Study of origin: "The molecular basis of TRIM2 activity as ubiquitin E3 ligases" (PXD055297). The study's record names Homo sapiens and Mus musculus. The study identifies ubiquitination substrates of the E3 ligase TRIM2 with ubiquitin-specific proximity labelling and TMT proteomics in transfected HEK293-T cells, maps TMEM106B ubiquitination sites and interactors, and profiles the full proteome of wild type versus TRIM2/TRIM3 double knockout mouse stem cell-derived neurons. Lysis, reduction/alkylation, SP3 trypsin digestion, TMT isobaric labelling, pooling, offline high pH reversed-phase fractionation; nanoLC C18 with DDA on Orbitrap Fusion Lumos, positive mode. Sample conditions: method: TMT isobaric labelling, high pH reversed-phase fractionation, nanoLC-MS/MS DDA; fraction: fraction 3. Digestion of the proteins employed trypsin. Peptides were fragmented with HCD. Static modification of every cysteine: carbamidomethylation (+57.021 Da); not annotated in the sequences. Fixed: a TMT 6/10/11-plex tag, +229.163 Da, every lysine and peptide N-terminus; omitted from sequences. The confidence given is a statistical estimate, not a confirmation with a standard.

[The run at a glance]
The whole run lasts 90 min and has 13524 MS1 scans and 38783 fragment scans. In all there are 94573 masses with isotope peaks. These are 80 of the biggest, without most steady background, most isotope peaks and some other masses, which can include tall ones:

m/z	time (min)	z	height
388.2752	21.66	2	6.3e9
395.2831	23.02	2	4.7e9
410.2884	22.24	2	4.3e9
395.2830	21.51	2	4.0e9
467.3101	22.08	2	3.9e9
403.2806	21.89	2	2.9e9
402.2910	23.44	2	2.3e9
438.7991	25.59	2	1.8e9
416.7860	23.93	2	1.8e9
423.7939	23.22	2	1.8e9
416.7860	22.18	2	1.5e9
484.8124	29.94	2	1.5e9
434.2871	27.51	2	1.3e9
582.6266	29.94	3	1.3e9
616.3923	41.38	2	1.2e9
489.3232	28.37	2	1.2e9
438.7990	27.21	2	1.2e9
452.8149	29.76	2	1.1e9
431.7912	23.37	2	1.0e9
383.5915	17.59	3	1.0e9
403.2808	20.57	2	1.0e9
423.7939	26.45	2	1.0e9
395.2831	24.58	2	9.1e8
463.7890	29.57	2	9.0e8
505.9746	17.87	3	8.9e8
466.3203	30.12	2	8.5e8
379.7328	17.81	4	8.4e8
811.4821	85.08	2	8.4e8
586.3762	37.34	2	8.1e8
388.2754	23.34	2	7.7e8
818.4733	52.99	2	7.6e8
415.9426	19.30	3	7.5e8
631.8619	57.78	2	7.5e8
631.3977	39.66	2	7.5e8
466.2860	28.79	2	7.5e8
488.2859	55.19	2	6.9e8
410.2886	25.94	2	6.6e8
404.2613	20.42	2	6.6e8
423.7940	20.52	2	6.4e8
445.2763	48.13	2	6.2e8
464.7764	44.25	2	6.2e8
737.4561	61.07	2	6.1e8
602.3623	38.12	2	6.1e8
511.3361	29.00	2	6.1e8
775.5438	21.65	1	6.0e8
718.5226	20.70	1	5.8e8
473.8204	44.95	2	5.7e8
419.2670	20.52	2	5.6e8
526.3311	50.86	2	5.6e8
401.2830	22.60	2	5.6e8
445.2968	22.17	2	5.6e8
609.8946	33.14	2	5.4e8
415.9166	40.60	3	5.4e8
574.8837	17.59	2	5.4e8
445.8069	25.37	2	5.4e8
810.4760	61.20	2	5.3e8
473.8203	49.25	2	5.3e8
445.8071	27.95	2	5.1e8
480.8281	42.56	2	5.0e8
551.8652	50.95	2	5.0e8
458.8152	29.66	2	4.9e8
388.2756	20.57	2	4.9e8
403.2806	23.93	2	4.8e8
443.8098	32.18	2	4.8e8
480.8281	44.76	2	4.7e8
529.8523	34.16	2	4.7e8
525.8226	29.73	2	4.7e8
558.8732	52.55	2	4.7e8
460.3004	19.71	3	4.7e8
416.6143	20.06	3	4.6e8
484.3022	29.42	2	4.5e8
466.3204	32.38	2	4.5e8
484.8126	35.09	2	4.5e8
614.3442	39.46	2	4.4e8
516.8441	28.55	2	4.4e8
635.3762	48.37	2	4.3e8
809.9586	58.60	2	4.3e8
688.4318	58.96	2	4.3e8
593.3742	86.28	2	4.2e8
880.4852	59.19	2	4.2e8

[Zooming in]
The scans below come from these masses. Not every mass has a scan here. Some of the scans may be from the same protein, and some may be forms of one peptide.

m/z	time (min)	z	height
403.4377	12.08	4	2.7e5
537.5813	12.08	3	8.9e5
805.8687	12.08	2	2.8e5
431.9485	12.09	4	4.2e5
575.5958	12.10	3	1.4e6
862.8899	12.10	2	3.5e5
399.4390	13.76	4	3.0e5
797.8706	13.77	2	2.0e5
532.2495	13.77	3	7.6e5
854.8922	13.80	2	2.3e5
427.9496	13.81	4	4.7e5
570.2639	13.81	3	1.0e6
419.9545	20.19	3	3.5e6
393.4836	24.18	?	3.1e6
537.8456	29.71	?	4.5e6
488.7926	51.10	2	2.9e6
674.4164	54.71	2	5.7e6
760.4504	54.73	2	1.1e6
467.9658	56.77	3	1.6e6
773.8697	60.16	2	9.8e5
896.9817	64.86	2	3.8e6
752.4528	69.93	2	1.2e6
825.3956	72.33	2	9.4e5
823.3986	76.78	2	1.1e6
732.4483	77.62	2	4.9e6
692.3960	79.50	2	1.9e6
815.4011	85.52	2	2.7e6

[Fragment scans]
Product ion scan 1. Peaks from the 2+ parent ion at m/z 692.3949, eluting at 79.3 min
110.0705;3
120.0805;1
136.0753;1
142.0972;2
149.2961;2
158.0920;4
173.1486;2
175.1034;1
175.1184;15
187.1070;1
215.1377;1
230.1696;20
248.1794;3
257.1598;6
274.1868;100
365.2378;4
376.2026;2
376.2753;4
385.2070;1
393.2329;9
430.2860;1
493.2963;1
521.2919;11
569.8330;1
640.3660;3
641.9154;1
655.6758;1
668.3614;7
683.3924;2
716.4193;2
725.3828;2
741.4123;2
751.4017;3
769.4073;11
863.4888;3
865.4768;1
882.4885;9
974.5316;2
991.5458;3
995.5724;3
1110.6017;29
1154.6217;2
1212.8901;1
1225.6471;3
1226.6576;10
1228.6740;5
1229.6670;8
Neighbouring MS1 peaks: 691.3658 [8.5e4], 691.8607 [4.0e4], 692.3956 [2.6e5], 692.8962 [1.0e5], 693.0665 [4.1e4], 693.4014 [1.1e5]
Proposed peptide: YQFTILDVR
Estimated probability: 0.99
Interpreted peaks:
110.0705;3 ?
120.0805;1 immonium F
136.0753;1 immonium Y
142.0972;2 ?
149.2961;2 ?
158.0920;4 y1-NH3
173.1486;2 ?
175.1034;1 ?
175.1184;15 y1
187.1070;1 ?
215.1377;1 int TI
230.1696;20 cleaved tag
248.1794;3 ?
257.1598;6 y2-NH3
274.1868;100 y2
365.2378;4 a1
376.2026;2 ?
376.2753;4 ?
385.2070;1 ?
393.2329;9 b1
430.2860;1 ?
493.2963;1 a2
521.2919;11 b2
569.8330;1 ?
640.3660;3 a3
641.9154;1 ?
655.6758;1 ?
668.3614;7 b3
683.3924;2 prec-H2O^2
716.4193;2 ?
725.3828;2 ?
741.4123;2 a4
751.4017;3 b4-H2O
769.4073;11 b4
863.4888;3 y7
865.4768;1 ?
882.4885;9 b5
974.5316;2 y8-NH3
991.5458;3 y8
995.5724;3 b6
1110.6017;29 b7
1154.6217;2 ?
1212.8901;1 ?
1225.6471;3 ?
1226.6576;10 ?
1228.6740;5 ?
1229.6670;8 ?

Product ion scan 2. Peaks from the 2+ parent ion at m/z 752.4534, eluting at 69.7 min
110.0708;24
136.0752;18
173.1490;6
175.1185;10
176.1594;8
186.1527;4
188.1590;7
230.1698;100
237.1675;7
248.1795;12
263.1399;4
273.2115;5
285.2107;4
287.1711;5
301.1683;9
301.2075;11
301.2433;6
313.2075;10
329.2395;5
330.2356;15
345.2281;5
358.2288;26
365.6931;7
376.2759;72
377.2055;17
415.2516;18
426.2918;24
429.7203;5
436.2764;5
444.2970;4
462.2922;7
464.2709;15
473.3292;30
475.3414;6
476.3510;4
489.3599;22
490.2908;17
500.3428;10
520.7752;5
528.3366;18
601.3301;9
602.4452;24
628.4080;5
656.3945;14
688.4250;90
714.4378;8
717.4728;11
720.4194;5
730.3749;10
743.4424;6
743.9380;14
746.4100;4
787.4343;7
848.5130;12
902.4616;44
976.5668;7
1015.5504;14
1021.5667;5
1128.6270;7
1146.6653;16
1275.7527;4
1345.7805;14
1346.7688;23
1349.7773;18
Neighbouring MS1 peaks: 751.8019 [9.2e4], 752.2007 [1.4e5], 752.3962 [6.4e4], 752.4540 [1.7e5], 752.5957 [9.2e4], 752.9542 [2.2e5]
Proposed peptide: QGLQMDILK
Estimated probability: 0.99
Interpreted peaks:
110.0708;24 ?
136.0752;18 ?
173.1490;6 ?
175.1185;10 ?
176.1594;8 ?
186.1527;4 ?
188.1590;7 ?
230.1698;100 cleaved tag
237.1675;7 ?
248.1795;12 ?
263.1399;4 ?
273.2115;5 ?
285.2107;4 ?
287.1711;5 ?
301.1683;9 ?
301.2075;11 ?
301.2433;6 ?
313.2075;10 ?
329.2395;5 ?
330.2356;15 a1
345.2281;5 ?
358.2288;26 b1
365.6931;7 ?
376.2759;72 y1
377.2055;17 ?
415.2516;18 b2
426.2918;24 ?
429.7203;5 ?
436.2764;5 ?
444.2970;4 ?
462.2922;7 ?
464.2709;15 ?
473.3292;30 ?
475.3414;6 ?
476.3510;4 ?
489.3599;22 y2
490.2908;17 ?
500.3428;10 a3
520.7752;5 ?
528.3366;18 b3
601.3301;9 ?
602.4452;24 y3
628.4080;5 ?
656.3945;14 b4
688.4250;90 ?
714.4378;8 ?
717.4728;11 y4
720.4194;5 ?
730.3749;10 ?
743.4424;6 prec-H2O^2
743.9380;14 prec-NH3^2
746.4100;4 ?
787.4343;7 b5
848.5130;12 y5
902.4616;44 b6
976.5668;7 y6
1015.5504;14 b7
1021.5667;5 ?
1128.6270;7 b8
1146.6653;16 ?
1275.7527;4 ?
1345.7805;14 ?
1346.7688;23 ?
1349.7773;18 ?

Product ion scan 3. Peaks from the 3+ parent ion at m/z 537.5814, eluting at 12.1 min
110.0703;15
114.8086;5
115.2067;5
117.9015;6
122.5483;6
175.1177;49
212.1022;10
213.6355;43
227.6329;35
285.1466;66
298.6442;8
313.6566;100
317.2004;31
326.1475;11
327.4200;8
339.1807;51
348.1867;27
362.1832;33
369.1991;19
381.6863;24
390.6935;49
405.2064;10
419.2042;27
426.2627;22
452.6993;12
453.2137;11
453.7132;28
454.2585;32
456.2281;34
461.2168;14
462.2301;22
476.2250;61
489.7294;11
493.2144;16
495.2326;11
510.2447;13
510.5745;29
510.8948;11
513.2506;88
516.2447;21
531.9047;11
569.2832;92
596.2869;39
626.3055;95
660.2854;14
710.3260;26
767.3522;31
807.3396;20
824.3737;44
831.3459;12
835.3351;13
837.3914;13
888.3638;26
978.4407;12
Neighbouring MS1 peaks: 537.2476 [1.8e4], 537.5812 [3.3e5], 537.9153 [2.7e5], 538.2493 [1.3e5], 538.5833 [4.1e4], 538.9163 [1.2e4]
Proposed peptide: SHDGPGGNM[+15.9949]GSGHR
Estimated probability: 0.99
Interpreted peaks:
110.0703;15 immonium H
114.8086;5 ?
115.2067;5 ?
117.9015;6 ?
122.5483;6 ?
175.1177;49 y1
212.1022;10 int GPG
213.6355;43 ?
227.6329;35 b2^2
285.1466;66 b3^2
298.6442;8 ?
313.6566;100 b4^2
317.2004;31 b1
326.1475;11 ?
327.4200;8 ?
339.1807;51 ?
348.1867;27 ?
362.1832;33 b5^2
369.1991;19 y3
381.6863;24 b6-H2O^2
390.6935;49 b6^2
405.2064;10 ?
419.2042;27 b7^2
426.2627;22 a2
452.6993;12 ?
453.2137;11 ?
453.7132;28 ?
454.2585;32 b2
456.2281;34 y4
461.2168;14 y10-CH4SO^2
462.2301;22 ?
476.2250;61 b8^2
489.7294;11 ?
493.2144;16 y10^2
495.2326;11 ?
510.2447;13 ?
510.5745;29 ?
510.8948;11 ?
513.2506;88 y5
516.2447;21 prec-CH4SO^3
531.9047;11 prec-NH3^3
569.2832;92 b3
596.2869;39 y6-CH4SO
626.3055;95 b4
660.2854;14 y6
710.3260;26 y7-CH4SO
767.3522;31 y8-CH4SO
807.3396;20 ?
824.3737;44 y9-CH4SO
831.3459;12 y8
835.3351;13 ?
837.3914;13 ?
888.3638;26 y9
978.4407;12 y11-CH4SO

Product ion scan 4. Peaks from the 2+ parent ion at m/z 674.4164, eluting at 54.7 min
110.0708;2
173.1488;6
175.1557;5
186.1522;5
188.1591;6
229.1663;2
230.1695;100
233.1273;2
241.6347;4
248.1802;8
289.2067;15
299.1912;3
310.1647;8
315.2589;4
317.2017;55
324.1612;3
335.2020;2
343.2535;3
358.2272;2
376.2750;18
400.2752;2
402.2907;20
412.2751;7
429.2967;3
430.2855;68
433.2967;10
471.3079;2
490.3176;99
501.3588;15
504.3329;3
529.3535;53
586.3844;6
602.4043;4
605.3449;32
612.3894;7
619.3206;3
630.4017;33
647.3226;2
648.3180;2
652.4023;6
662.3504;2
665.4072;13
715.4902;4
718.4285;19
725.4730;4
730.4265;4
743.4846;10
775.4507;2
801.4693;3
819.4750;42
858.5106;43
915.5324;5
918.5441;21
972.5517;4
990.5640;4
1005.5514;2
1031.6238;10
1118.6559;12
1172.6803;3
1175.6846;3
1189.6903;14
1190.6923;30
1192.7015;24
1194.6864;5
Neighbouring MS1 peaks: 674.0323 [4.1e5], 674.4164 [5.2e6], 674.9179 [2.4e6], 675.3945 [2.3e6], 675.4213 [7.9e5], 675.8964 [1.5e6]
Proposed peptide: SIVTLDGGK
Estimated probability: 0.50
Close rivals: SLVTLDGGK (prob. 0.50)
Mass alone cannot separate the I and L versions.
Interpreted peaks for the first candidate:
110.0708;2 ?
173.1488;6 ?
175.1557;5 ?
186.1522;5 ?
188.1591;6 ?
229.1663;2 ?
230.1695;100 cleaved tag
233.1273;2 ?
241.6347;4 ?
248.1802;8 ?
289.2067;15 a1
299.1912;3 ?
310.1647;8 ?
315.2589;4 ?
317.2017;55 b1
324.1612;3 ?
335.2020;2 ?
343.2535;3 ?
358.2272;2 ?
376.2750;18 y1
400.2752;2 ?
402.2907;20 a2
412.2751;7 b2-H2O
429.2967;3 ?
430.2855;68 b2
433.2967;10 y2
471.3079;2 ?
490.3176;99 y3
501.3588;15 a3
504.3329;3 ?
529.3535;53 b3
586.3844;6 ?
602.4043;4 a4
605.3449;32 y4
612.3894;7 b4-H2O
619.3206;3 ?
630.4017;33 b4
647.3226;2 ?
648.3180;2 ?
652.4023;6 ?
662.3504;2 ?
665.4072;13 prec-H2O^2
715.4902;4 a5
718.4285;19 y5
725.4730;4 b5-H2O
730.4265;4 ?
743.4846;10 b5
775.4507;2 ?
801.4693;3 y6-H2O
819.4750;42 y6
858.5106;43 b6
915.5324;5 b7
918.5441;21 y7
972.5517;4 b8
990.5640;4 ?
1005.5514;2 ?
1031.6238;10 y8
1118.6559;12 ?
1172.6803;3 ?
1175.6846;3 ?
1189.6903;14 ?
1190.6923;30 ?
1192.7015;24 ?
1194.6864;5 ?

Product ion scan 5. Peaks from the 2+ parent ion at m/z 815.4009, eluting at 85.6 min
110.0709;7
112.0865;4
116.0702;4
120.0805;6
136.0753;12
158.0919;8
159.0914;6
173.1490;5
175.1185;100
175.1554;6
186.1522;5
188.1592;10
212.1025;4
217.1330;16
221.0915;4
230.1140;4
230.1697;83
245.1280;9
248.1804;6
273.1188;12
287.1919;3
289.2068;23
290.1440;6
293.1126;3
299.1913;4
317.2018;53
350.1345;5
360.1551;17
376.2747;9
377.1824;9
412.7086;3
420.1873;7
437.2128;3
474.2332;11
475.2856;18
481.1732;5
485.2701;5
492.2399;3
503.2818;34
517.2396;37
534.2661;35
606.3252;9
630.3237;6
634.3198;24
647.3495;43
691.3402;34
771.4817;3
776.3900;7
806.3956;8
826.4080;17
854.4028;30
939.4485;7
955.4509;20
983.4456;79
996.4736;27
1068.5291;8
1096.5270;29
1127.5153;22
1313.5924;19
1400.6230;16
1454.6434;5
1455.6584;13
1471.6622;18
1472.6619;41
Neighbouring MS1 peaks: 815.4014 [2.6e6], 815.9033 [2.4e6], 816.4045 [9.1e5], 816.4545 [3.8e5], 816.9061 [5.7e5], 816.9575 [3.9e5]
Proposed peptide: SWMGYELPFDR
Estimated probability: 0.99
Interpreted peaks:
110.0709;7 ?
112.0865;4 immonium R-NH3
116.0702;4 ?
120.0805;6 immonium F
136.0753;12 immonium Y
158.0919;8 y1-NH3
159.0914;6 immonium W
173.1490;5 ?
175.1185;100 y1
175.1554;6 ?
186.1522;5 ?
188.1592;10 ?
212.1025;4 ?
217.1330;16 int PF-CO
221.0915;4 int GY
230.1140;4 ?
230.1697;83 cleaved tag
245.1280;9 int PF
248.1804;6 ?
273.1188;12 y2-NH3
287.1919;3 ?
289.2068;23 a1
290.1440;6 y2
293.1126;3 int YE
299.1913;4 ?
317.2018;53 b1
350.1345;5 int GYE
360.1551;17 int PFD
376.2747;9 ?
377.1824;9 ?
412.7086;3 ?
420.1873;7 y3-NH3
437.2128;3 y3
474.2332;11 ?
475.2856;18 a2
481.1732;5 int MGYE
485.2701;5 b2-H2O
492.2399;3 ?
503.2818;34 b2
517.2396;37 y4-NH3
534.2661;35 y4
606.3252;9 a3
630.3237;6 y5-NH3
634.3198;24 b3
647.3495;43 y5
691.3402;34 b4
771.4817;3 ?
776.3900;7 y6
806.3956;8 prec-H2O^2
826.4080;17 a5
854.4028;30 b5
939.4485;7 y7
955.4509;20 a6
983.4456;79 b6
996.4736;27 y8
1068.5291;8 a7
1096.5270;29 b7
1127.5153;22 y9
1313.5924;19 y10
1400.6230;16 ?
1454.6434;5 ?
1455.6584;13 ?
1471.6622;18 ?
1472.6619;41 ?

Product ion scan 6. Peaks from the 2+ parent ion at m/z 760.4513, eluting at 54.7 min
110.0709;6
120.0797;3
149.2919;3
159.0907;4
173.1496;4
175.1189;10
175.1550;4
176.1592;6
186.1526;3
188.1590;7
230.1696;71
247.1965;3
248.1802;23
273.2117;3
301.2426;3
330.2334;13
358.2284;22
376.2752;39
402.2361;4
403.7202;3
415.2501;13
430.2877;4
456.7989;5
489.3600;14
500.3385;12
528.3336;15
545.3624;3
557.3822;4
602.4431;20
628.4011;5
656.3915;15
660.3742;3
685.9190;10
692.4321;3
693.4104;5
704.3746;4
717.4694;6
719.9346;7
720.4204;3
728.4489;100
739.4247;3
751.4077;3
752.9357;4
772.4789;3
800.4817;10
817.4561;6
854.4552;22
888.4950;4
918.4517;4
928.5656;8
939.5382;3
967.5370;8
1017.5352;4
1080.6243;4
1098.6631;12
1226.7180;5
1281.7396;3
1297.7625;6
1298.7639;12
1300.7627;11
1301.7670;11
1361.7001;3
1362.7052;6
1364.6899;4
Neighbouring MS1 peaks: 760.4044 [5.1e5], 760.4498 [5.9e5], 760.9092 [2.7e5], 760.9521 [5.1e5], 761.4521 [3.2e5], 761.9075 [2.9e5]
Compared with scan 2, the neutral mass is about 16.00 Da heavier. Shared peaks include that scan's b1, b2, b3, b4, y1, y2, y3 and y4. Moved by the same mass: scan 2's b6 to 918.45.
Proposed peptide: QGLQM[+15.9949]DILK
Estimated probability: 0.99
Interpreted peaks:
110.0709;6 ?
120.0797;3 ?
149.2919;3 ?
159.0907;4 ?
173.1496;4 ?
175.1189;10 ?
175.1550;4 ?
176.1592;6 ?
186.1526;3 ?
188.1590;7 ?
230.1696;71 cleaved tag
247.1965;3 ?
248.1802;23 ?
273.2117;3 ?
301.2426;3 ?
330.2334;13 a1
358.2284;22 b1
376.2752;39 y1
402.2361;4 ?
403.7202;3 ?
415.2501;13 b2
430.2877;4 ?
456.7989;5 ?
489.3600;14 y2
500.3385;12 a3
528.3336;15 b3
545.3624;3 ?
557.3822;4 ?
602.4431;20 y3
628.4011;5 a4
656.3915;15 b4
660.3742;3 ?
685.9190;10 ?
692.4321;3 ?
693.4104;5 ?
704.3746;4 ?
717.4694;6 y4
719.9346;7 ?
720.4204;3 ?
728.4489;100 prec-CH4SO^2
739.4247;3 b5-CH4SO
751.4077;3 ?
752.9357;4 ?
772.4789;3 ?
800.4817;10 ?
817.4561;6 ?
854.4552;22 b6-CH4SO
888.4950;4 ?
918.4517;4 b6
928.5656;8 y6-CH4SO
939.5382;3 ?
967.5370;8 b7-CH4SO
1017.5352;4 ?
1080.6243;4 b8-CH4SO
1098.6631;12 y8-CH4SO
1226.7180;5 ?
1281.7396;3 ?
1297.7625;6 ?
1298.7639;12 ?
1300.7627;11 ?
1301.7670;11 ?
1361.7001;3 ?
1362.7052;6 ?
1364.6899;4 ?

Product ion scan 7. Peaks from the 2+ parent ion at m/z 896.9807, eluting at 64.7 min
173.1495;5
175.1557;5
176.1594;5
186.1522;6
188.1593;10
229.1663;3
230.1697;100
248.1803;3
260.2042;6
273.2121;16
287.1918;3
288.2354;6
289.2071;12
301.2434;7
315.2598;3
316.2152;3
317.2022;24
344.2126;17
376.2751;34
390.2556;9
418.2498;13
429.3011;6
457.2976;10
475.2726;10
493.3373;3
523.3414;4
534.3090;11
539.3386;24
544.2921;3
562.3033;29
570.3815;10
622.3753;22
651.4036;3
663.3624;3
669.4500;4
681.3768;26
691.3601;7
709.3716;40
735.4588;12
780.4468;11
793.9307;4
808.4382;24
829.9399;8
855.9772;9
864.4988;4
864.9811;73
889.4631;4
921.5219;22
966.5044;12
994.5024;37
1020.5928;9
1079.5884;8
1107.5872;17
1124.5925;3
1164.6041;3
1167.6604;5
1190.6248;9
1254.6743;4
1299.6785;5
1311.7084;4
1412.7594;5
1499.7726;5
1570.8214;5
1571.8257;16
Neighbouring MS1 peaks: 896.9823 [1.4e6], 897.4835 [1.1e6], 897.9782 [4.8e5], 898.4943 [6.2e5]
Proposed peptide: STGSFVGELM[+15.9949]YK
Estimated probability: 0.99
Interpreted peaks:
173.1495;5 ?
175.1557;5 ?
176.1594;5 ?
186.1522;6 ?
188.1593;10 ?
229.1663;3 ?
230.1697;100 cleaved tag
248.1803;3 ?
260.2042;6 ?
273.2121;16 ?
287.1918;3 ?
288.2354;6 ?
289.2071;12 a1
301.2434;7 ?
315.2598;3 ?
316.2152;3 ?
317.2022;24 b1
344.2126;17 ?
376.2751;34 y1
390.2556;9 a2
418.2498;13 b2
429.3011;6 ?
457.2976;10 ?
475.2726;10 b3
493.3373;3 ?
523.3414;4 ?
534.3090;11 a4
539.3386;24 y2
544.2921;3 b4-H2O
562.3033;29 b4
570.3815;10 ?
622.3753;22 y3-CH4SO
651.4036;3 ?
663.3624;3 ?
669.4500;4 ?
681.3768;26 a5
691.3601;7 b5-H2O
709.3716;40 b5
735.4588;12 y4-CH4SO
780.4468;11 a6
793.9307;4 ?
808.4382;24 b6
829.9399;8 ?
855.9772;9 ?
864.4988;4 y5-CH4SO
864.9811;73 prec-CH4SO^2
889.4631;4 ?
921.5219;22 y6-CH4SO
966.5044;12 a8
994.5024;37 b8
1020.5928;9 y7-CH4SO
1079.5884;8 a9
1107.5872;17 b9
1124.5925;3 ?
1164.6041;3 ?
1167.6604;5 y8-CH4SO
1190.6248;9 b10-CH4SO
1254.6743;4 ?
1299.6785;5 ?
1311.7084;4 y10-CH4SO
1412.7594;5 y11-CH4SO
1499.7726;5 ?
1570.8214;5 ?
1571.8257;16 ?

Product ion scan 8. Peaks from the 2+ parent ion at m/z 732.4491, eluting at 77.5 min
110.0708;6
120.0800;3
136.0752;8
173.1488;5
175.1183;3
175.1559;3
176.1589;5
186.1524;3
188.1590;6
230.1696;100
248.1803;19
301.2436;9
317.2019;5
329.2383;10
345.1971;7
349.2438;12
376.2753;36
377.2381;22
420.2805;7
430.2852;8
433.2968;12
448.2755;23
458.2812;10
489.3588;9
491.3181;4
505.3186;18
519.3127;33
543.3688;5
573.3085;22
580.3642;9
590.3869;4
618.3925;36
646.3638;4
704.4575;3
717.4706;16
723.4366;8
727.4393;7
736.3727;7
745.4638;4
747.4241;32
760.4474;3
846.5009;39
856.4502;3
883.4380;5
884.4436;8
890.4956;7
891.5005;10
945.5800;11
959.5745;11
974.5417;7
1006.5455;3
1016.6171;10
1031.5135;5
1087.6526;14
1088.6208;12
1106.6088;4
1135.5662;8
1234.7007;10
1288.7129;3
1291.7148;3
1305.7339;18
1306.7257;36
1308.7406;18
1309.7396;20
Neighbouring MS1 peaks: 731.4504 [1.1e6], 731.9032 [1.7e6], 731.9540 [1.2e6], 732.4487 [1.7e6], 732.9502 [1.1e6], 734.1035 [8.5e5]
Proposed peptide: FAAVEVLEK
Estimated probability: 0.99
Interpreted peaks:
110.0708;6 ?
120.0800;3 immonium F
136.0752;8 ?
173.1488;5 ?
175.1183;3 ?
175.1559;3 ?
176.1589;5 ?
186.1524;3 ?
188.1590;6 ?
230.1696;100 cleaved tag
248.1803;19 ?
301.2436;9 ?
317.2019;5 ?
329.2383;10 ?
345.1971;7 ?
349.2438;12 a1
376.2753;36 y1
377.2381;22 b1
420.2805;7 a2
430.2852;8 ?
433.2968;12 ?
448.2755;23 b2
458.2812;10 ?
489.3588;9 ?
491.3181;4 a3
505.3186;18 y2
519.3127;33 b3
543.3688;5 ?
573.3085;22 ?
580.3642;9 ?
590.3869;4 ?
618.3925;36 ?
646.3638;4 ?
704.4575;3 ?
717.4706;16 y4
723.4366;8 prec-H2O^2
727.4393;7 ?
736.3727;7 ?
745.4638;4 ?
747.4241;32 b5
760.4474;3 ?
846.5009;39 ?
856.4502;3 ?
883.4380;5 ?
884.4436;8 ?
890.4956;7 ?
891.5005;10 ?
945.5800;11 y6
959.5745;11 b7
974.5417;7 ?
1006.5455;3 ?
1016.6171;10 y7
1031.5135;5 ?
1087.6526;14 y8
1088.6208;12 b8
1106.6088;4 ?
1135.5662;8 ?
1234.7007;10 ?
1288.7129;3 ?
1291.7148;3 ?
1305.7339;18 ?
1306.7257;36 ?
1308.7406;18 ?
1309.7396;20 ?

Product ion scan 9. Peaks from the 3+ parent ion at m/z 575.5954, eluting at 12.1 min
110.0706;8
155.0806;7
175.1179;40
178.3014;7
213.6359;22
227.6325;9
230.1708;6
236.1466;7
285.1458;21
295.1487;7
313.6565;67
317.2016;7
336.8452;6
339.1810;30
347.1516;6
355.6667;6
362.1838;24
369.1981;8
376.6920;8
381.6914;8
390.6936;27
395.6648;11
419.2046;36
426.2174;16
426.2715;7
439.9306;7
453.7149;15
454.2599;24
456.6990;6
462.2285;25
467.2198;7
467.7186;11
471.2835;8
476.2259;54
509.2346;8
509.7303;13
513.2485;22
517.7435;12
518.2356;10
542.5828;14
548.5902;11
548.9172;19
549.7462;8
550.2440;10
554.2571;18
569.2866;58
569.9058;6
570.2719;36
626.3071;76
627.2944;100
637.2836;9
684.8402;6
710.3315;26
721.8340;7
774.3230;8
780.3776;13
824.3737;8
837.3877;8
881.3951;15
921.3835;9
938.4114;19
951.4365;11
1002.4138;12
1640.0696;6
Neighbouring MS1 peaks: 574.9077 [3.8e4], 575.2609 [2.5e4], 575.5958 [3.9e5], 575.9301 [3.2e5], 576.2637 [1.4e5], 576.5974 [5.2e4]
Proposed peptide: SHDGPGGNM[+15.9949]GGSGGHR
Estimated probability: 0.99
Interpreted peaks:
110.0706;8 immonium H
155.0806;7 int GP
175.1179;40 y1
178.3014;7 ?
213.6359;22 ?
227.6325;9 b2^2
230.1708;6 cleaved tag
236.1466;7 ?
285.1458;21 b3^2
295.1487;7 y2-NH3
313.6565;67 b4^2
317.2016;7 b1
336.8452;6 ?
339.1810;30 ?
347.1516;6 ?
355.6667;6 ?
362.1838;24 b5^2
369.1981;8 y3
376.6920;8 ?
381.6914;8 b6-H2O^2
390.6936;27 b6^2
395.6648;11 ?
419.2046;36 b7^2
426.2174;16 y4
426.2715;7 ?
439.9306;7 ?
453.7149;15 ?
454.2599;24 b2
456.6990;6 ?
462.2285;25 ?
467.2198;7 b8-H2O^2
467.7186;11 b8-NH3^2
471.2835;8 ?
476.2259;54 b8^2
509.2346;8 ?
509.7303;13 ?
513.2485;22 y5
517.7435;12 ?
518.2356;10 y12-CH4SO^2
542.5828;14 ?
548.5902;11 ?
548.9172;19 ?
549.7462;8 b9^2
550.2440;10 y12^2
554.2571;18 prec-CH4SO^3
569.2866;58 b3
569.9058;6 ?
570.2719;36 y6
626.3071;76 b4
627.2944;100 y7
637.2836;9 ?
684.8402;6 ?
710.3315;26 y8-CH4SO
721.8340;7 ?
774.3230;8 y8
780.3776;13 b6
824.3737;8 y9-CH4SO
837.3877;8 ?
881.3951;15 y10-CH4SO
921.3835;9 ?
938.4114;19 y11-CH4SO
951.4365;11 b8
1002.4138;12 y11
1640.0696;6 ?

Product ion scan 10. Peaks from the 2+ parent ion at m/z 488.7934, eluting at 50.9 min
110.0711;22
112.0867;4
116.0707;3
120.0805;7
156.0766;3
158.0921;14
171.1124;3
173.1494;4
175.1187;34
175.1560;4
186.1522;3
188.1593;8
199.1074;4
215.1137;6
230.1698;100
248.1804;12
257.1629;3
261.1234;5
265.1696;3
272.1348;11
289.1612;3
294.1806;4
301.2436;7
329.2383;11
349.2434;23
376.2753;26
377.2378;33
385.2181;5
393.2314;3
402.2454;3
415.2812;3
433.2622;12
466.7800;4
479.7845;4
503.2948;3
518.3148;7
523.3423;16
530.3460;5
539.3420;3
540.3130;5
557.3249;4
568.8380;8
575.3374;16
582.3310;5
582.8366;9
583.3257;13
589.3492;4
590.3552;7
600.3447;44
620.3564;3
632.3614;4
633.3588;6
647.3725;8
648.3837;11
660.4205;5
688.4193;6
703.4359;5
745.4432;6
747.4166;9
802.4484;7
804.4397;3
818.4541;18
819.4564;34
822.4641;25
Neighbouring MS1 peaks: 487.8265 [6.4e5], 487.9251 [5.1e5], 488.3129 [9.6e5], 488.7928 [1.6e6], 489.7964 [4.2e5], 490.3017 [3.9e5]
Proposed peptide: FPTLGGR
Estimated probability: 0.99
Interpreted peaks:
110.0711;22 ?
112.0867;4 immonium R-NH3
116.0707;3 ?
120.0805;7 immonium F
156.0766;3 ?
158.0921;14 y1-NH3
171.1124;3 ?
173.1494;4 ?
175.1187;34 y1
175.1560;4 ?
186.1522;3 ?
188.1593;8 ?
199.1074;4 ?
215.1137;6 y2-NH3
230.1698;100 cleaved tag
248.1804;12 ?
257.1629;3 ?
261.1234;5 ?
265.1696;3 ?
272.1348;11 y3-NH3
289.1612;3 y3
294.1806;4 ?
301.2436;7 ?
329.2383;11 ?
349.2434;23 a1
376.2753;26 ?
377.2378;33 b1
385.2181;5 y4-NH3
393.2314;3 ?
402.2454;3 y4
415.2812;3 ?
433.2622;12 ?
466.7800;4 ?
479.7845;4 prec-H2O^2
503.2948;3 y5
518.3148;7 ?
523.3423;16 ?
530.3460;5 ?
539.3420;3 ?
540.3130;5 ?
557.3249;4 b3-H2O
568.8380;8 ?
575.3374;16 b3
582.3310;5 y6-H2O
582.8366;9 ?
583.3257;13 ?
589.3492;4 ?
590.3552;7 ?
600.3447;44 y6
620.3564;3 ?
632.3614;4 ?
633.3588;6 ?
647.3725;8 ?
648.3837;11 ?
660.4205;5 ?
688.4193;6 b4
703.4359;5 ?
745.4432;6 b5
747.4166;9 ?
802.4484;7 ?
804.4397;3 ?
818.4541;18 ?
819.4564;34 ?
822.4641;25 ?

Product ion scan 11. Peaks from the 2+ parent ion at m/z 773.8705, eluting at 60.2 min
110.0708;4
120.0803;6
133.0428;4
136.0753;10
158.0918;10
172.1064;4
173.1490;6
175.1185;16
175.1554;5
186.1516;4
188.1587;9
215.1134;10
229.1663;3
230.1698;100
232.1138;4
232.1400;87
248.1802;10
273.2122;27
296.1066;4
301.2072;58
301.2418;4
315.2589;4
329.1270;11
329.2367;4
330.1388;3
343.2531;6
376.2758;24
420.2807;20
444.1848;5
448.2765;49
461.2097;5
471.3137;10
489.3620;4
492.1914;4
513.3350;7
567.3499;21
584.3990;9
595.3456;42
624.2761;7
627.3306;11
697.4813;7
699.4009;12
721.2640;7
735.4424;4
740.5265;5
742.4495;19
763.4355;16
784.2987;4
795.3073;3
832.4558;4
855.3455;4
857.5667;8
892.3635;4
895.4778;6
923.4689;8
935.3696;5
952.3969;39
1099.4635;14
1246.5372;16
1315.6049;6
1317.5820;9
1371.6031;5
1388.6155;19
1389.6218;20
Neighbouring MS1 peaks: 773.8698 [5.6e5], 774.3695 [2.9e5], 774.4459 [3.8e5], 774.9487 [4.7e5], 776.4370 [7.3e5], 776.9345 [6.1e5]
Proposed peptide: AFFPACYGGDGR
Estimated probability: 0.99
Interpreted peaks:
110.0708;4 ?
120.0803;6 immonium F
133.0428;4 immonium C(cam)
136.0753;10 immonium Y
158.0918;10 y1-NH3
172.1064;4 ?
173.1490;6 ?
175.1185;16 y1
175.1554;5 ?
186.1516;4 ?
188.1587;9 ?
215.1134;10 y2-NH3
229.1663;3 ?
230.1698;100 cleaved tag
232.1138;4 ?
232.1400;87 y2
248.1802;10 ?
273.2122;27 a1
296.1066;4 ?
301.2072;58 b1
301.2418;4 ?
315.2589;4 ?
329.1270;11 int PAC
329.2367;4 ?
330.1388;3 y3-NH3
343.2531;6 ?
376.2758;24 ?
420.2807;20 a2
444.1848;5 y5-NH3
448.2765;49 b2
461.2097;5 y5
471.3137;10 ?
489.3620;4 ?
492.1914;4 int PACY
513.3350;7 ?
567.3499;21 a3
584.3990;9 ?
595.3456;42 b3
624.2761;7 y6
627.3306;11 ?
697.4813;7 ?
699.4009;12 ?
721.2640;7 ?
735.4424;4 a5
740.5265;5 ?
742.4495;19 ?
763.4355;16 b5
784.2987;4 y7
795.3073;3 ?
832.4558;4 ?
855.3455;4 y8
857.5667;8 ?
892.3635;4 ?
895.4778;6 a6
923.4689;8 b6
935.3696;5 y9-NH3
952.3969;39 y9
1099.4635;14 y10
1246.5372;16 y11
1315.6049;6 b10
1317.5820;9 ?
1371.6031;5 ?
1388.6155;19 ?
1389.6218;20 ?

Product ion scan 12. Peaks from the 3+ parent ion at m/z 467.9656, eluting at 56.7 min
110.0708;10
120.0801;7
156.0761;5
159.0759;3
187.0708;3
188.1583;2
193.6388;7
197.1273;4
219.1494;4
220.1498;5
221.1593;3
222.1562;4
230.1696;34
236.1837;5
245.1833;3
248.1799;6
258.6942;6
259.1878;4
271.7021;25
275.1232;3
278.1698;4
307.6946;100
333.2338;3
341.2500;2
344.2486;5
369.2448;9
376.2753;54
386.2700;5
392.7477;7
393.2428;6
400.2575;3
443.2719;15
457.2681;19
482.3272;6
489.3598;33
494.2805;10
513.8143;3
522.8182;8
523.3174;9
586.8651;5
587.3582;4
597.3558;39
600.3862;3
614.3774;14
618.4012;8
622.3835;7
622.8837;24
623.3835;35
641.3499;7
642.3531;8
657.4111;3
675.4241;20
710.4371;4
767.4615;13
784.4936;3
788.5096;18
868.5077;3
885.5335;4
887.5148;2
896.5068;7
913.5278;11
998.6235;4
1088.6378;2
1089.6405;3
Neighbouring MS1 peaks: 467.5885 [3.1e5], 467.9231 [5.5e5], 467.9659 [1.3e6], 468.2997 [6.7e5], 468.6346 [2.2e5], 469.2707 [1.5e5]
Proposed peptide: RLDLGELK
Estimated probability: 0.99
Interpreted peaks:
110.0708;10 ?
120.0801;7 ?
156.0761;5 ?
159.0759;3 int GE-CO
187.0708;3 int GE
188.1583;2 ?
193.6388;7 b1^2
197.1273;4 ?
219.1494;4 ?
220.1498;5 ?
221.1593;3 ?
222.1562;4 ?
230.1696;34 cleaved tag
236.1837;5 ?
245.1833;3 y2^2
248.1799;6 ?
258.6942;6 ?
259.1878;4 ?
271.7021;25 ?
275.1232;3 ?
278.1698;4 ?
307.6946;100 b3^2
333.2338;3 ?
341.2500;2 ?
344.2486;5 ?
369.2448;9 ?
376.2753;54 y1
386.2700;5 b1
392.7477;7 b5^2
393.2428;6 ?
400.2575;3 ?
443.2719;15 ?
457.2681;19 b6^2
482.3272;6 b2-NH3
489.3598;33 y2
494.2805;10 ?
513.8143;3 b7^2
522.8182;8 ?
523.3174;9 ?
586.8651;5 ?
587.3582;4 ?
597.3558;39 b3-NH3
600.3862;3 y3-H2O
614.3774;14 b3
618.4012;8 y3
622.3835;7 ?
622.8837;24 ?
623.3835;35 ?
641.3499;7 ?
642.3531;8 ?
657.4111;3 y4-H2O
675.4241;20 y4
710.4371;4 b4-NH3
767.4615;13 b5-NH3
784.4936;3 b5
788.5096;18 y5
868.5077;3 ?
885.5335;4 a6
887.5148;2 ?
896.5068;7 b6-NH3
913.5278;11 b6
998.6235;4 ?
1088.6378;2 ?
1089.6405;3 ?

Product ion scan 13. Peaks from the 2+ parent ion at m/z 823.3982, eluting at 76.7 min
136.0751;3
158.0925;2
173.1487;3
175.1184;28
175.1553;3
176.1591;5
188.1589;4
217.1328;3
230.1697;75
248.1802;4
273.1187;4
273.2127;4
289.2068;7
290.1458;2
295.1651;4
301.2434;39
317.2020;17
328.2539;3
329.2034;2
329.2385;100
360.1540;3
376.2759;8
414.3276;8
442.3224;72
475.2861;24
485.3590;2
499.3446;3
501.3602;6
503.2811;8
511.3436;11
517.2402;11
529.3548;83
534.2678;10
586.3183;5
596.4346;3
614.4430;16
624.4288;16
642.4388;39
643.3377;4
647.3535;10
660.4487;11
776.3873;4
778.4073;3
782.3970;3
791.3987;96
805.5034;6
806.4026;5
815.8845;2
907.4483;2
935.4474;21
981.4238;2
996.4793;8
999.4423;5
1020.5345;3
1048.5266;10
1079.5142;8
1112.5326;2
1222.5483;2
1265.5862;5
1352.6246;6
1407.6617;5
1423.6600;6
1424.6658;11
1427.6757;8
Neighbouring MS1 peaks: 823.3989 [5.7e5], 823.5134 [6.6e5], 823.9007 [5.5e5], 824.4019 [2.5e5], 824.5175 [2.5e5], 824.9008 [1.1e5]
Against scan 5, this peptide measures about 15.99 Da heavier. The peaks in common include that scan's b1, b2, y1, y2, y4, y5, y6 and y8. Shifted by that mass: that scan's b6 to 999.44, b7 to 1112.53.
Proposed peptide: SWM[+15.9949]GYELPFDR
Estimated probability: 0.99
Interpreted peaks:
136.0751;3 immonium Y
158.0925;2 y1-NH3
173.1487;3 ?
175.1184;28 y1
175.1553;3 ?
176.1591;5 ?
188.1589;4 ?
217.1328;3 ?
230.1697;75 cleaved tag
248.1802;4 ?
273.1187;4 y2-NH3
273.2127;4 ?
289.2068;7 a1
290.1458;2 y2
295.1651;4 ?
301.2434;39 ?
317.2020;17 b1
328.2539;3 ?
329.2034;2 ?
329.2385;100 ?
360.1540;3 ?
376.2759;8 ?
414.3276;8 ?
442.3224;72 ?
475.2861;24 a2
485.3590;2 ?
499.3446;3 ?
501.3602;6 ?
503.2811;8 b2
511.3436;11 ?
517.2402;11 y4-NH3
529.3548;83 ?
534.2678;10 y4
586.3183;5 b3-CH4SO
596.4346;3 ?
614.4430;16 ?
624.4288;16 ?
642.4388;39 ?
643.3377;4 b4-CH4SO
647.3535;10 y5
660.4487;11 ?
776.3873;4 y6
778.4073;3 ?
782.3970;3 ?
791.3987;96 prec-CH4SO^2
805.5034;6 ?
806.4026;5 b5-CH4SO
815.8845;2 ?
907.4483;2 ?
935.4474;21 b6-CH4SO
981.4238;2 b6-H2O
996.4793;8 y8
999.4423;5 b6
1020.5345;3 ?
1048.5266;10 b7-CH4SO
1079.5142;8 y9-CH4SO
1112.5326;2 b7
1222.5483;2 ?
1265.5862;5 y10-CH4SO
1352.6246;6 ?
1407.6617;5 ?
1423.6600;6 ?
1424.6658;11 ?
1427.6757;8 ?

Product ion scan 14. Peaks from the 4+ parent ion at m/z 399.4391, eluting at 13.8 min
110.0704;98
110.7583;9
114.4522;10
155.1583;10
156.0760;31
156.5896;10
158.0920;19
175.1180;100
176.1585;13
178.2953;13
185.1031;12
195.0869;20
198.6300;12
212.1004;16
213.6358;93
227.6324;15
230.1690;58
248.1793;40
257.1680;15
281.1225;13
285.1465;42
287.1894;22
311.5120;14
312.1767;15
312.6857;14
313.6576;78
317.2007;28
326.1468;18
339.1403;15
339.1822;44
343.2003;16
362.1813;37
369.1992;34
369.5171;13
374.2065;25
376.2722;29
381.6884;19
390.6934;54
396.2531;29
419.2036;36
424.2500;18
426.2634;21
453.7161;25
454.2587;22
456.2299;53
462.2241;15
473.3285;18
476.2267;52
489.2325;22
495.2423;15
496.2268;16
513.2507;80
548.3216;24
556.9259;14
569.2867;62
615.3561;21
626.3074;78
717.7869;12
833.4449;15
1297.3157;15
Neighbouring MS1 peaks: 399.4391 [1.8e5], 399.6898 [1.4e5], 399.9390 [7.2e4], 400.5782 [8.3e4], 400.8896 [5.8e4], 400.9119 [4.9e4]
Compared with scan 3, this peptide measures about 16.00 Da lighter. The peaks in common include scan 3's b5^2, b6^2, b7^2, b8^2, y1, y3, y4 and y5.
Proposed peptide: SHDGPGGNMGSGHR
Estimated probability: 0.99
Interpreted peaks:
110.0704;98 immonium H
110.7583;9 ?
114.4522;10 ?
155.1583;10 ?
156.0760;31 ?
156.5896;10 y2^2
158.0920;19 y1-NH3
175.1180;100 y1
176.1585;13 ?
178.2953;13 ?
185.1031;12 y3^2
195.0869;20 int GH
198.6300;12 ?
212.1004;16 int GPG
213.6358;93 ?
227.6324;15 b2^2
230.1690;58 cleaved tag
248.1793;40 ?
257.1680;15 ?
281.1225;13 ?
285.1465;42 b3^2
287.1894;22 ?
311.5120;14 ?
312.1767;15 y2
312.6857;14 ?
313.6576;78 b4^2
317.2007;28 b1
326.1468;18 int PGGN
339.1403;15 int GSGH
339.1822;44 ?
343.2003;16 ?
362.1813;37 b5^2
369.1992;34 y3
369.5171;13 ?
374.2065;25 ?
376.2722;29 ?
381.6884;19 b6-H2O^2
390.6934;54 b6^2
396.2531;29 ?
419.2036;36 b7^2
424.2500;18 ?
426.2634;21 a2
453.7161;25 ?
454.2587;22 b2
456.2299;53 y4
462.2241;15 ?
473.3285;18 ?
476.2267;52 b8^2
489.2325;22 ?
495.2423;15 y5-H2O
496.2268;16 y5-NH3
513.2507;80 y5
548.3216;24 ?
556.9259;14 ?
569.2867;62 b3
615.3561;21 ?
626.3074;78 b4
717.7869;12 ?
833.4449;15 ?
1297.3157;15 ?

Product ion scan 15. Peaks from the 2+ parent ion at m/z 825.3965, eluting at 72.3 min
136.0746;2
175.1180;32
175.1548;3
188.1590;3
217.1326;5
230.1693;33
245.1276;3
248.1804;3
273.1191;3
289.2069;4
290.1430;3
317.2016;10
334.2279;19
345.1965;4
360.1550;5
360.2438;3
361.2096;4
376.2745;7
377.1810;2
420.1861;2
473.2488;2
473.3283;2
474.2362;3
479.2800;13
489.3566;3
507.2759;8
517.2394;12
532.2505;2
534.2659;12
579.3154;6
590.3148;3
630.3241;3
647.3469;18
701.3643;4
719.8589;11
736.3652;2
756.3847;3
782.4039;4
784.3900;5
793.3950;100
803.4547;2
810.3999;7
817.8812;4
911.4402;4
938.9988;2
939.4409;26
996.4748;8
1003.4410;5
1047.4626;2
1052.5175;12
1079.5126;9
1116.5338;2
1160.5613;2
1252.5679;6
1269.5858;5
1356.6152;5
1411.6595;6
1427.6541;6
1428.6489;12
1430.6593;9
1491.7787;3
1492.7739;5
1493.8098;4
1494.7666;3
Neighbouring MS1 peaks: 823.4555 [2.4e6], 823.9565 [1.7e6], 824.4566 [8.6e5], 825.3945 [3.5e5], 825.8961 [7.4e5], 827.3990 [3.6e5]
Relative to scan 13, this peptide measures about 4.00 Da heavier. Shared peaks include scan 13's b1, y1, y2, y4, y5 and y8. Shifted by that mass: scan 13's b2 to 507.28, b6 to 1003.44, b7 to 1116.53.
Proposed peptide: SW[+3.9949]M[+15.9949]GYELPFDR
Estimated probability: 0.90
Interpreted peaks:
136.0746;2 immonium Y
175.1180;32 y1
175.1548;3 ?
188.1590;3 ?
217.1326;5 ?
230.1693;33 cleaved tag
245.1276;3 ?
248.1804;3 ?
273.1191;3 y2-NH3
289.2069;4 a1
290.1430;3 y2
317.2016;10 b1
334.2279;19 ?
345.1965;4 ?
360.1550;5 int PFD
360.2438;3 ?
361.2096;4 ?
376.2745;7 ?
377.1810;2 ?
420.1861;2 y3-NH3
473.2488;2 ?
473.3283;2 ?
474.2362;3 ?
479.2800;13 a2
489.3566;3 ?
507.2759;8 b2
517.2394;12 y4-NH3
532.2505;2 ?
534.2659;12 y4
579.3154;6 ?
590.3148;3 b3-CH4SO
630.3241;3 y5-NH3
647.3469;18 y5
701.3643;4 ?
719.8589;11 ?
736.3652;2 ?
756.3847;3 ?
782.4039;4 ?
784.3900;5 ?
793.3950;100 prec-CH4SO^2
803.4547;2 ?
810.3999;7 b5-CH4SO
817.8812;4 ?
911.4402;4 ?
938.9988;2 ?
939.4409;26 y7
996.4748;8 y8
1003.4410;5 b6
1047.4626;2 ?
1052.5175;12 b7-CH4SO
1079.5126;9 y9-CH4SO
1116.5338;2 b7
1160.5613;2 ?
1252.5679;6 ?
1269.5858;5 y10-CH4SO
1356.6152;5 ?
1411.6595;6 b10-CH4SO
1427.6541;6 ?
1428.6489;12 ?
1430.6593;9 ?
1491.7787;3 ?
1492.7739;5 ?
1493.8098;4 ?
1494.7666;3 ?

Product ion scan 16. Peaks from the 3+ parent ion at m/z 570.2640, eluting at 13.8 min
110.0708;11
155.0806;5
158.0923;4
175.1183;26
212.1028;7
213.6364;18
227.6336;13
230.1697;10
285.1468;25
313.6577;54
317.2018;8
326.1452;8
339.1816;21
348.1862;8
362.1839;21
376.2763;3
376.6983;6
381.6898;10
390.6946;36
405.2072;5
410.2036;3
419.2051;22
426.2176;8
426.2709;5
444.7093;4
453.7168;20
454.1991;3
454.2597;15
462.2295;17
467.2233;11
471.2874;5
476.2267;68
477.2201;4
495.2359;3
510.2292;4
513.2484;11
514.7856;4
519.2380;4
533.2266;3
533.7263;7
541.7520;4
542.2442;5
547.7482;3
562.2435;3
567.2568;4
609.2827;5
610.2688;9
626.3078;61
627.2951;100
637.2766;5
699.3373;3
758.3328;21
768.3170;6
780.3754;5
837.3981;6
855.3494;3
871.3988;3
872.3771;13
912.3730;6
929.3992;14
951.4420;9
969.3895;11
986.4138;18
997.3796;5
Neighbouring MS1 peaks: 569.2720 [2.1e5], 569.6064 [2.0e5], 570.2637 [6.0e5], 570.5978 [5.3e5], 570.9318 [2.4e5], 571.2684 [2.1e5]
Relative to scan 9, the neutral mass is about 15.99 Da lighter. Recurring here: that scan's b6^2, b7^2, b8, b8^2, y1, y4, y5 and y7. Shifted by that mass, divided by the ion's charge: scan 9's b9^2 to 541.75, y8 to 758.33, y11 to 986.41, y12^2 to 542.24.
Proposed peptide: SHDGPGGNMGGSGGHR
Estimated probability: 0.99
Interpreted peaks:
110.0708;11 immonium H
155.0806;5 int GP
158.0923;4 y1-NH3
175.1183;26 y1
212.1028;7 int GPG
213.6364;18 ?
227.6336;13 b2^2
230.1697;10 cleaved tag
285.1468;25 b3^2
313.6577;54 b4^2
317.2018;8 b1
326.1452;8 int PGGN
339.1816;21 ?
348.1862;8 ?
362.1839;21 b5^2
376.2763;3 ?
376.6983;6 ?
381.6898;10 b6-H2O^2
390.6946;36 b6^2
405.2072;5 ?
410.2036;3 b7-H2O^2
419.2051;22 b7^2
426.2176;8 y4
426.2709;5 ?
444.7093;4 ?
453.7168;20 ?
454.1991;3 ?
454.2597;15 b2
462.2295;17 ?
467.2233;11 b8-H2O^2
471.2874;5 ?
476.2267;68 b8^2
477.2201;4 ?
495.2359;3 y5-H2O
510.2292;4 ?
513.2484;11 y5
514.7856;4 ?
519.2380;4 ?
533.2266;3 ?
533.7263;7 y12-NH3^2
541.7520;4 b9^2
542.2442;5 y12^2
547.7482;3 ?
562.2435;3 ?
567.2568;4 ?
609.2827;5 y7-H2O
610.2688;9 y7-NH3
626.3078;61 b4
627.2951;100 y7
637.2766;5 ?
699.3373;3 ?
758.3328;21 y8
768.3170;6 ?
780.3754;5 b6
837.3981;6 b7
855.3494;3 y9-NH3
871.3988;3 ?
872.3771;13 y9
912.3730;6 y10-NH3
929.3992;14 y10
951.4420;9 b8
969.3895;11 y11-NH3
986.4138;18 y11
997.3796;5 ?

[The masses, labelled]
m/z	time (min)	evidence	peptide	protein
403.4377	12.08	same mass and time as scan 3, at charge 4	SHDGPGGNM[+15.9949]GSGHR	Ppp1r10
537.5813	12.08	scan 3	SHDGPGGNM[+15.9949]GSGHR	Ppp1r10
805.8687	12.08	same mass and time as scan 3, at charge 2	SHDGPGGNM[+15.9949]GSGHR	Ppp1r10
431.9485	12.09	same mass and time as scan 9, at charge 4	SHDGPGGNM[+15.9949]GGSGGHR	Ppp1r10
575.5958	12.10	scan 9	SHDGPGGNM[+15.9949]GGSGGHR	Ppp1r10
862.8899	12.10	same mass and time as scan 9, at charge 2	SHDGPGGNM[+15.9949]GGSGGHR	Ppp1r10
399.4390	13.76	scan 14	SHDGPGGNMGSGHR	Ppp1r10
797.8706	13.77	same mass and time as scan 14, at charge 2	SHDGPGGNMGSGHR	Ppp1r10
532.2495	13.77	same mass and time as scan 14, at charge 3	SHDGPGGNMGSGHR	Ppp1r10
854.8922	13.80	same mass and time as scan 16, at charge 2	SHDGPGGNMGGSGGHR	Ppp1r10
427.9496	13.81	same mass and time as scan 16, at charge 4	SHDGPGGNMGGSGGHR	Ppp1r10
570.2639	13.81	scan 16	SHDGPGGNMGGSGGHR	Ppp1r10
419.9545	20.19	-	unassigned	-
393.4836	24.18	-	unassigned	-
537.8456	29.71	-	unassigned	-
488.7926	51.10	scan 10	FPTLGGR	Slc32a1
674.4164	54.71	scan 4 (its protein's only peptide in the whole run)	SIVTLDGGK (I or L uncertain)	Fabp3 (rests on one peptide)
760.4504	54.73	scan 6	QGLQM[+15.9949]DILK	Slc32a1
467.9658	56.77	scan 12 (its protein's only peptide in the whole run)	RLDLGELK	Lrrc4b (or a close relative) (rests on one peptide)
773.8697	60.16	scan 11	AFFPACYGGDGR	Slc32a1
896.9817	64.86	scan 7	STGSFVGELM[+15.9949]YK	Slc25a13
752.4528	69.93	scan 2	QGLQMDILK	Slc32a1
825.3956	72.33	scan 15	SW[+3.9949]M[+15.9949]GYELPFDR	Hccs
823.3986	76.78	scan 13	SWM[+15.9949]GYELPFDR	Hccs
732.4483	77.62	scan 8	FAAVEVLEK	Slc32a1
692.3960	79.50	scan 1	YQFTILDVR	Hccs
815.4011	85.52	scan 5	SWMGYELPFDR	Hccs

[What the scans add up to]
- Scans 1, 5, 13 and 15: 2 peptides of Holocytochrome c-type synthase (Hccs, P53702). These scans cover residues 204-214 and 242-250 of its 272 residues.
- Scans 2, 6, 8, 10 and 11: 4 peptides of Vesicular inhibitory amino acid transporter (Slc32a1, O35633). These scans cover residues 56-64, 198-204, 399-407 and 416-427 of its 525 residues.
- Scans 3, 9, 14 and 16: 2 peptides of Serine/threonine-protein phosphatase 1 regulatory subunit 10 (Ppp1r10, Q80W00). These scans cover residues 767-796 of its 888 residues.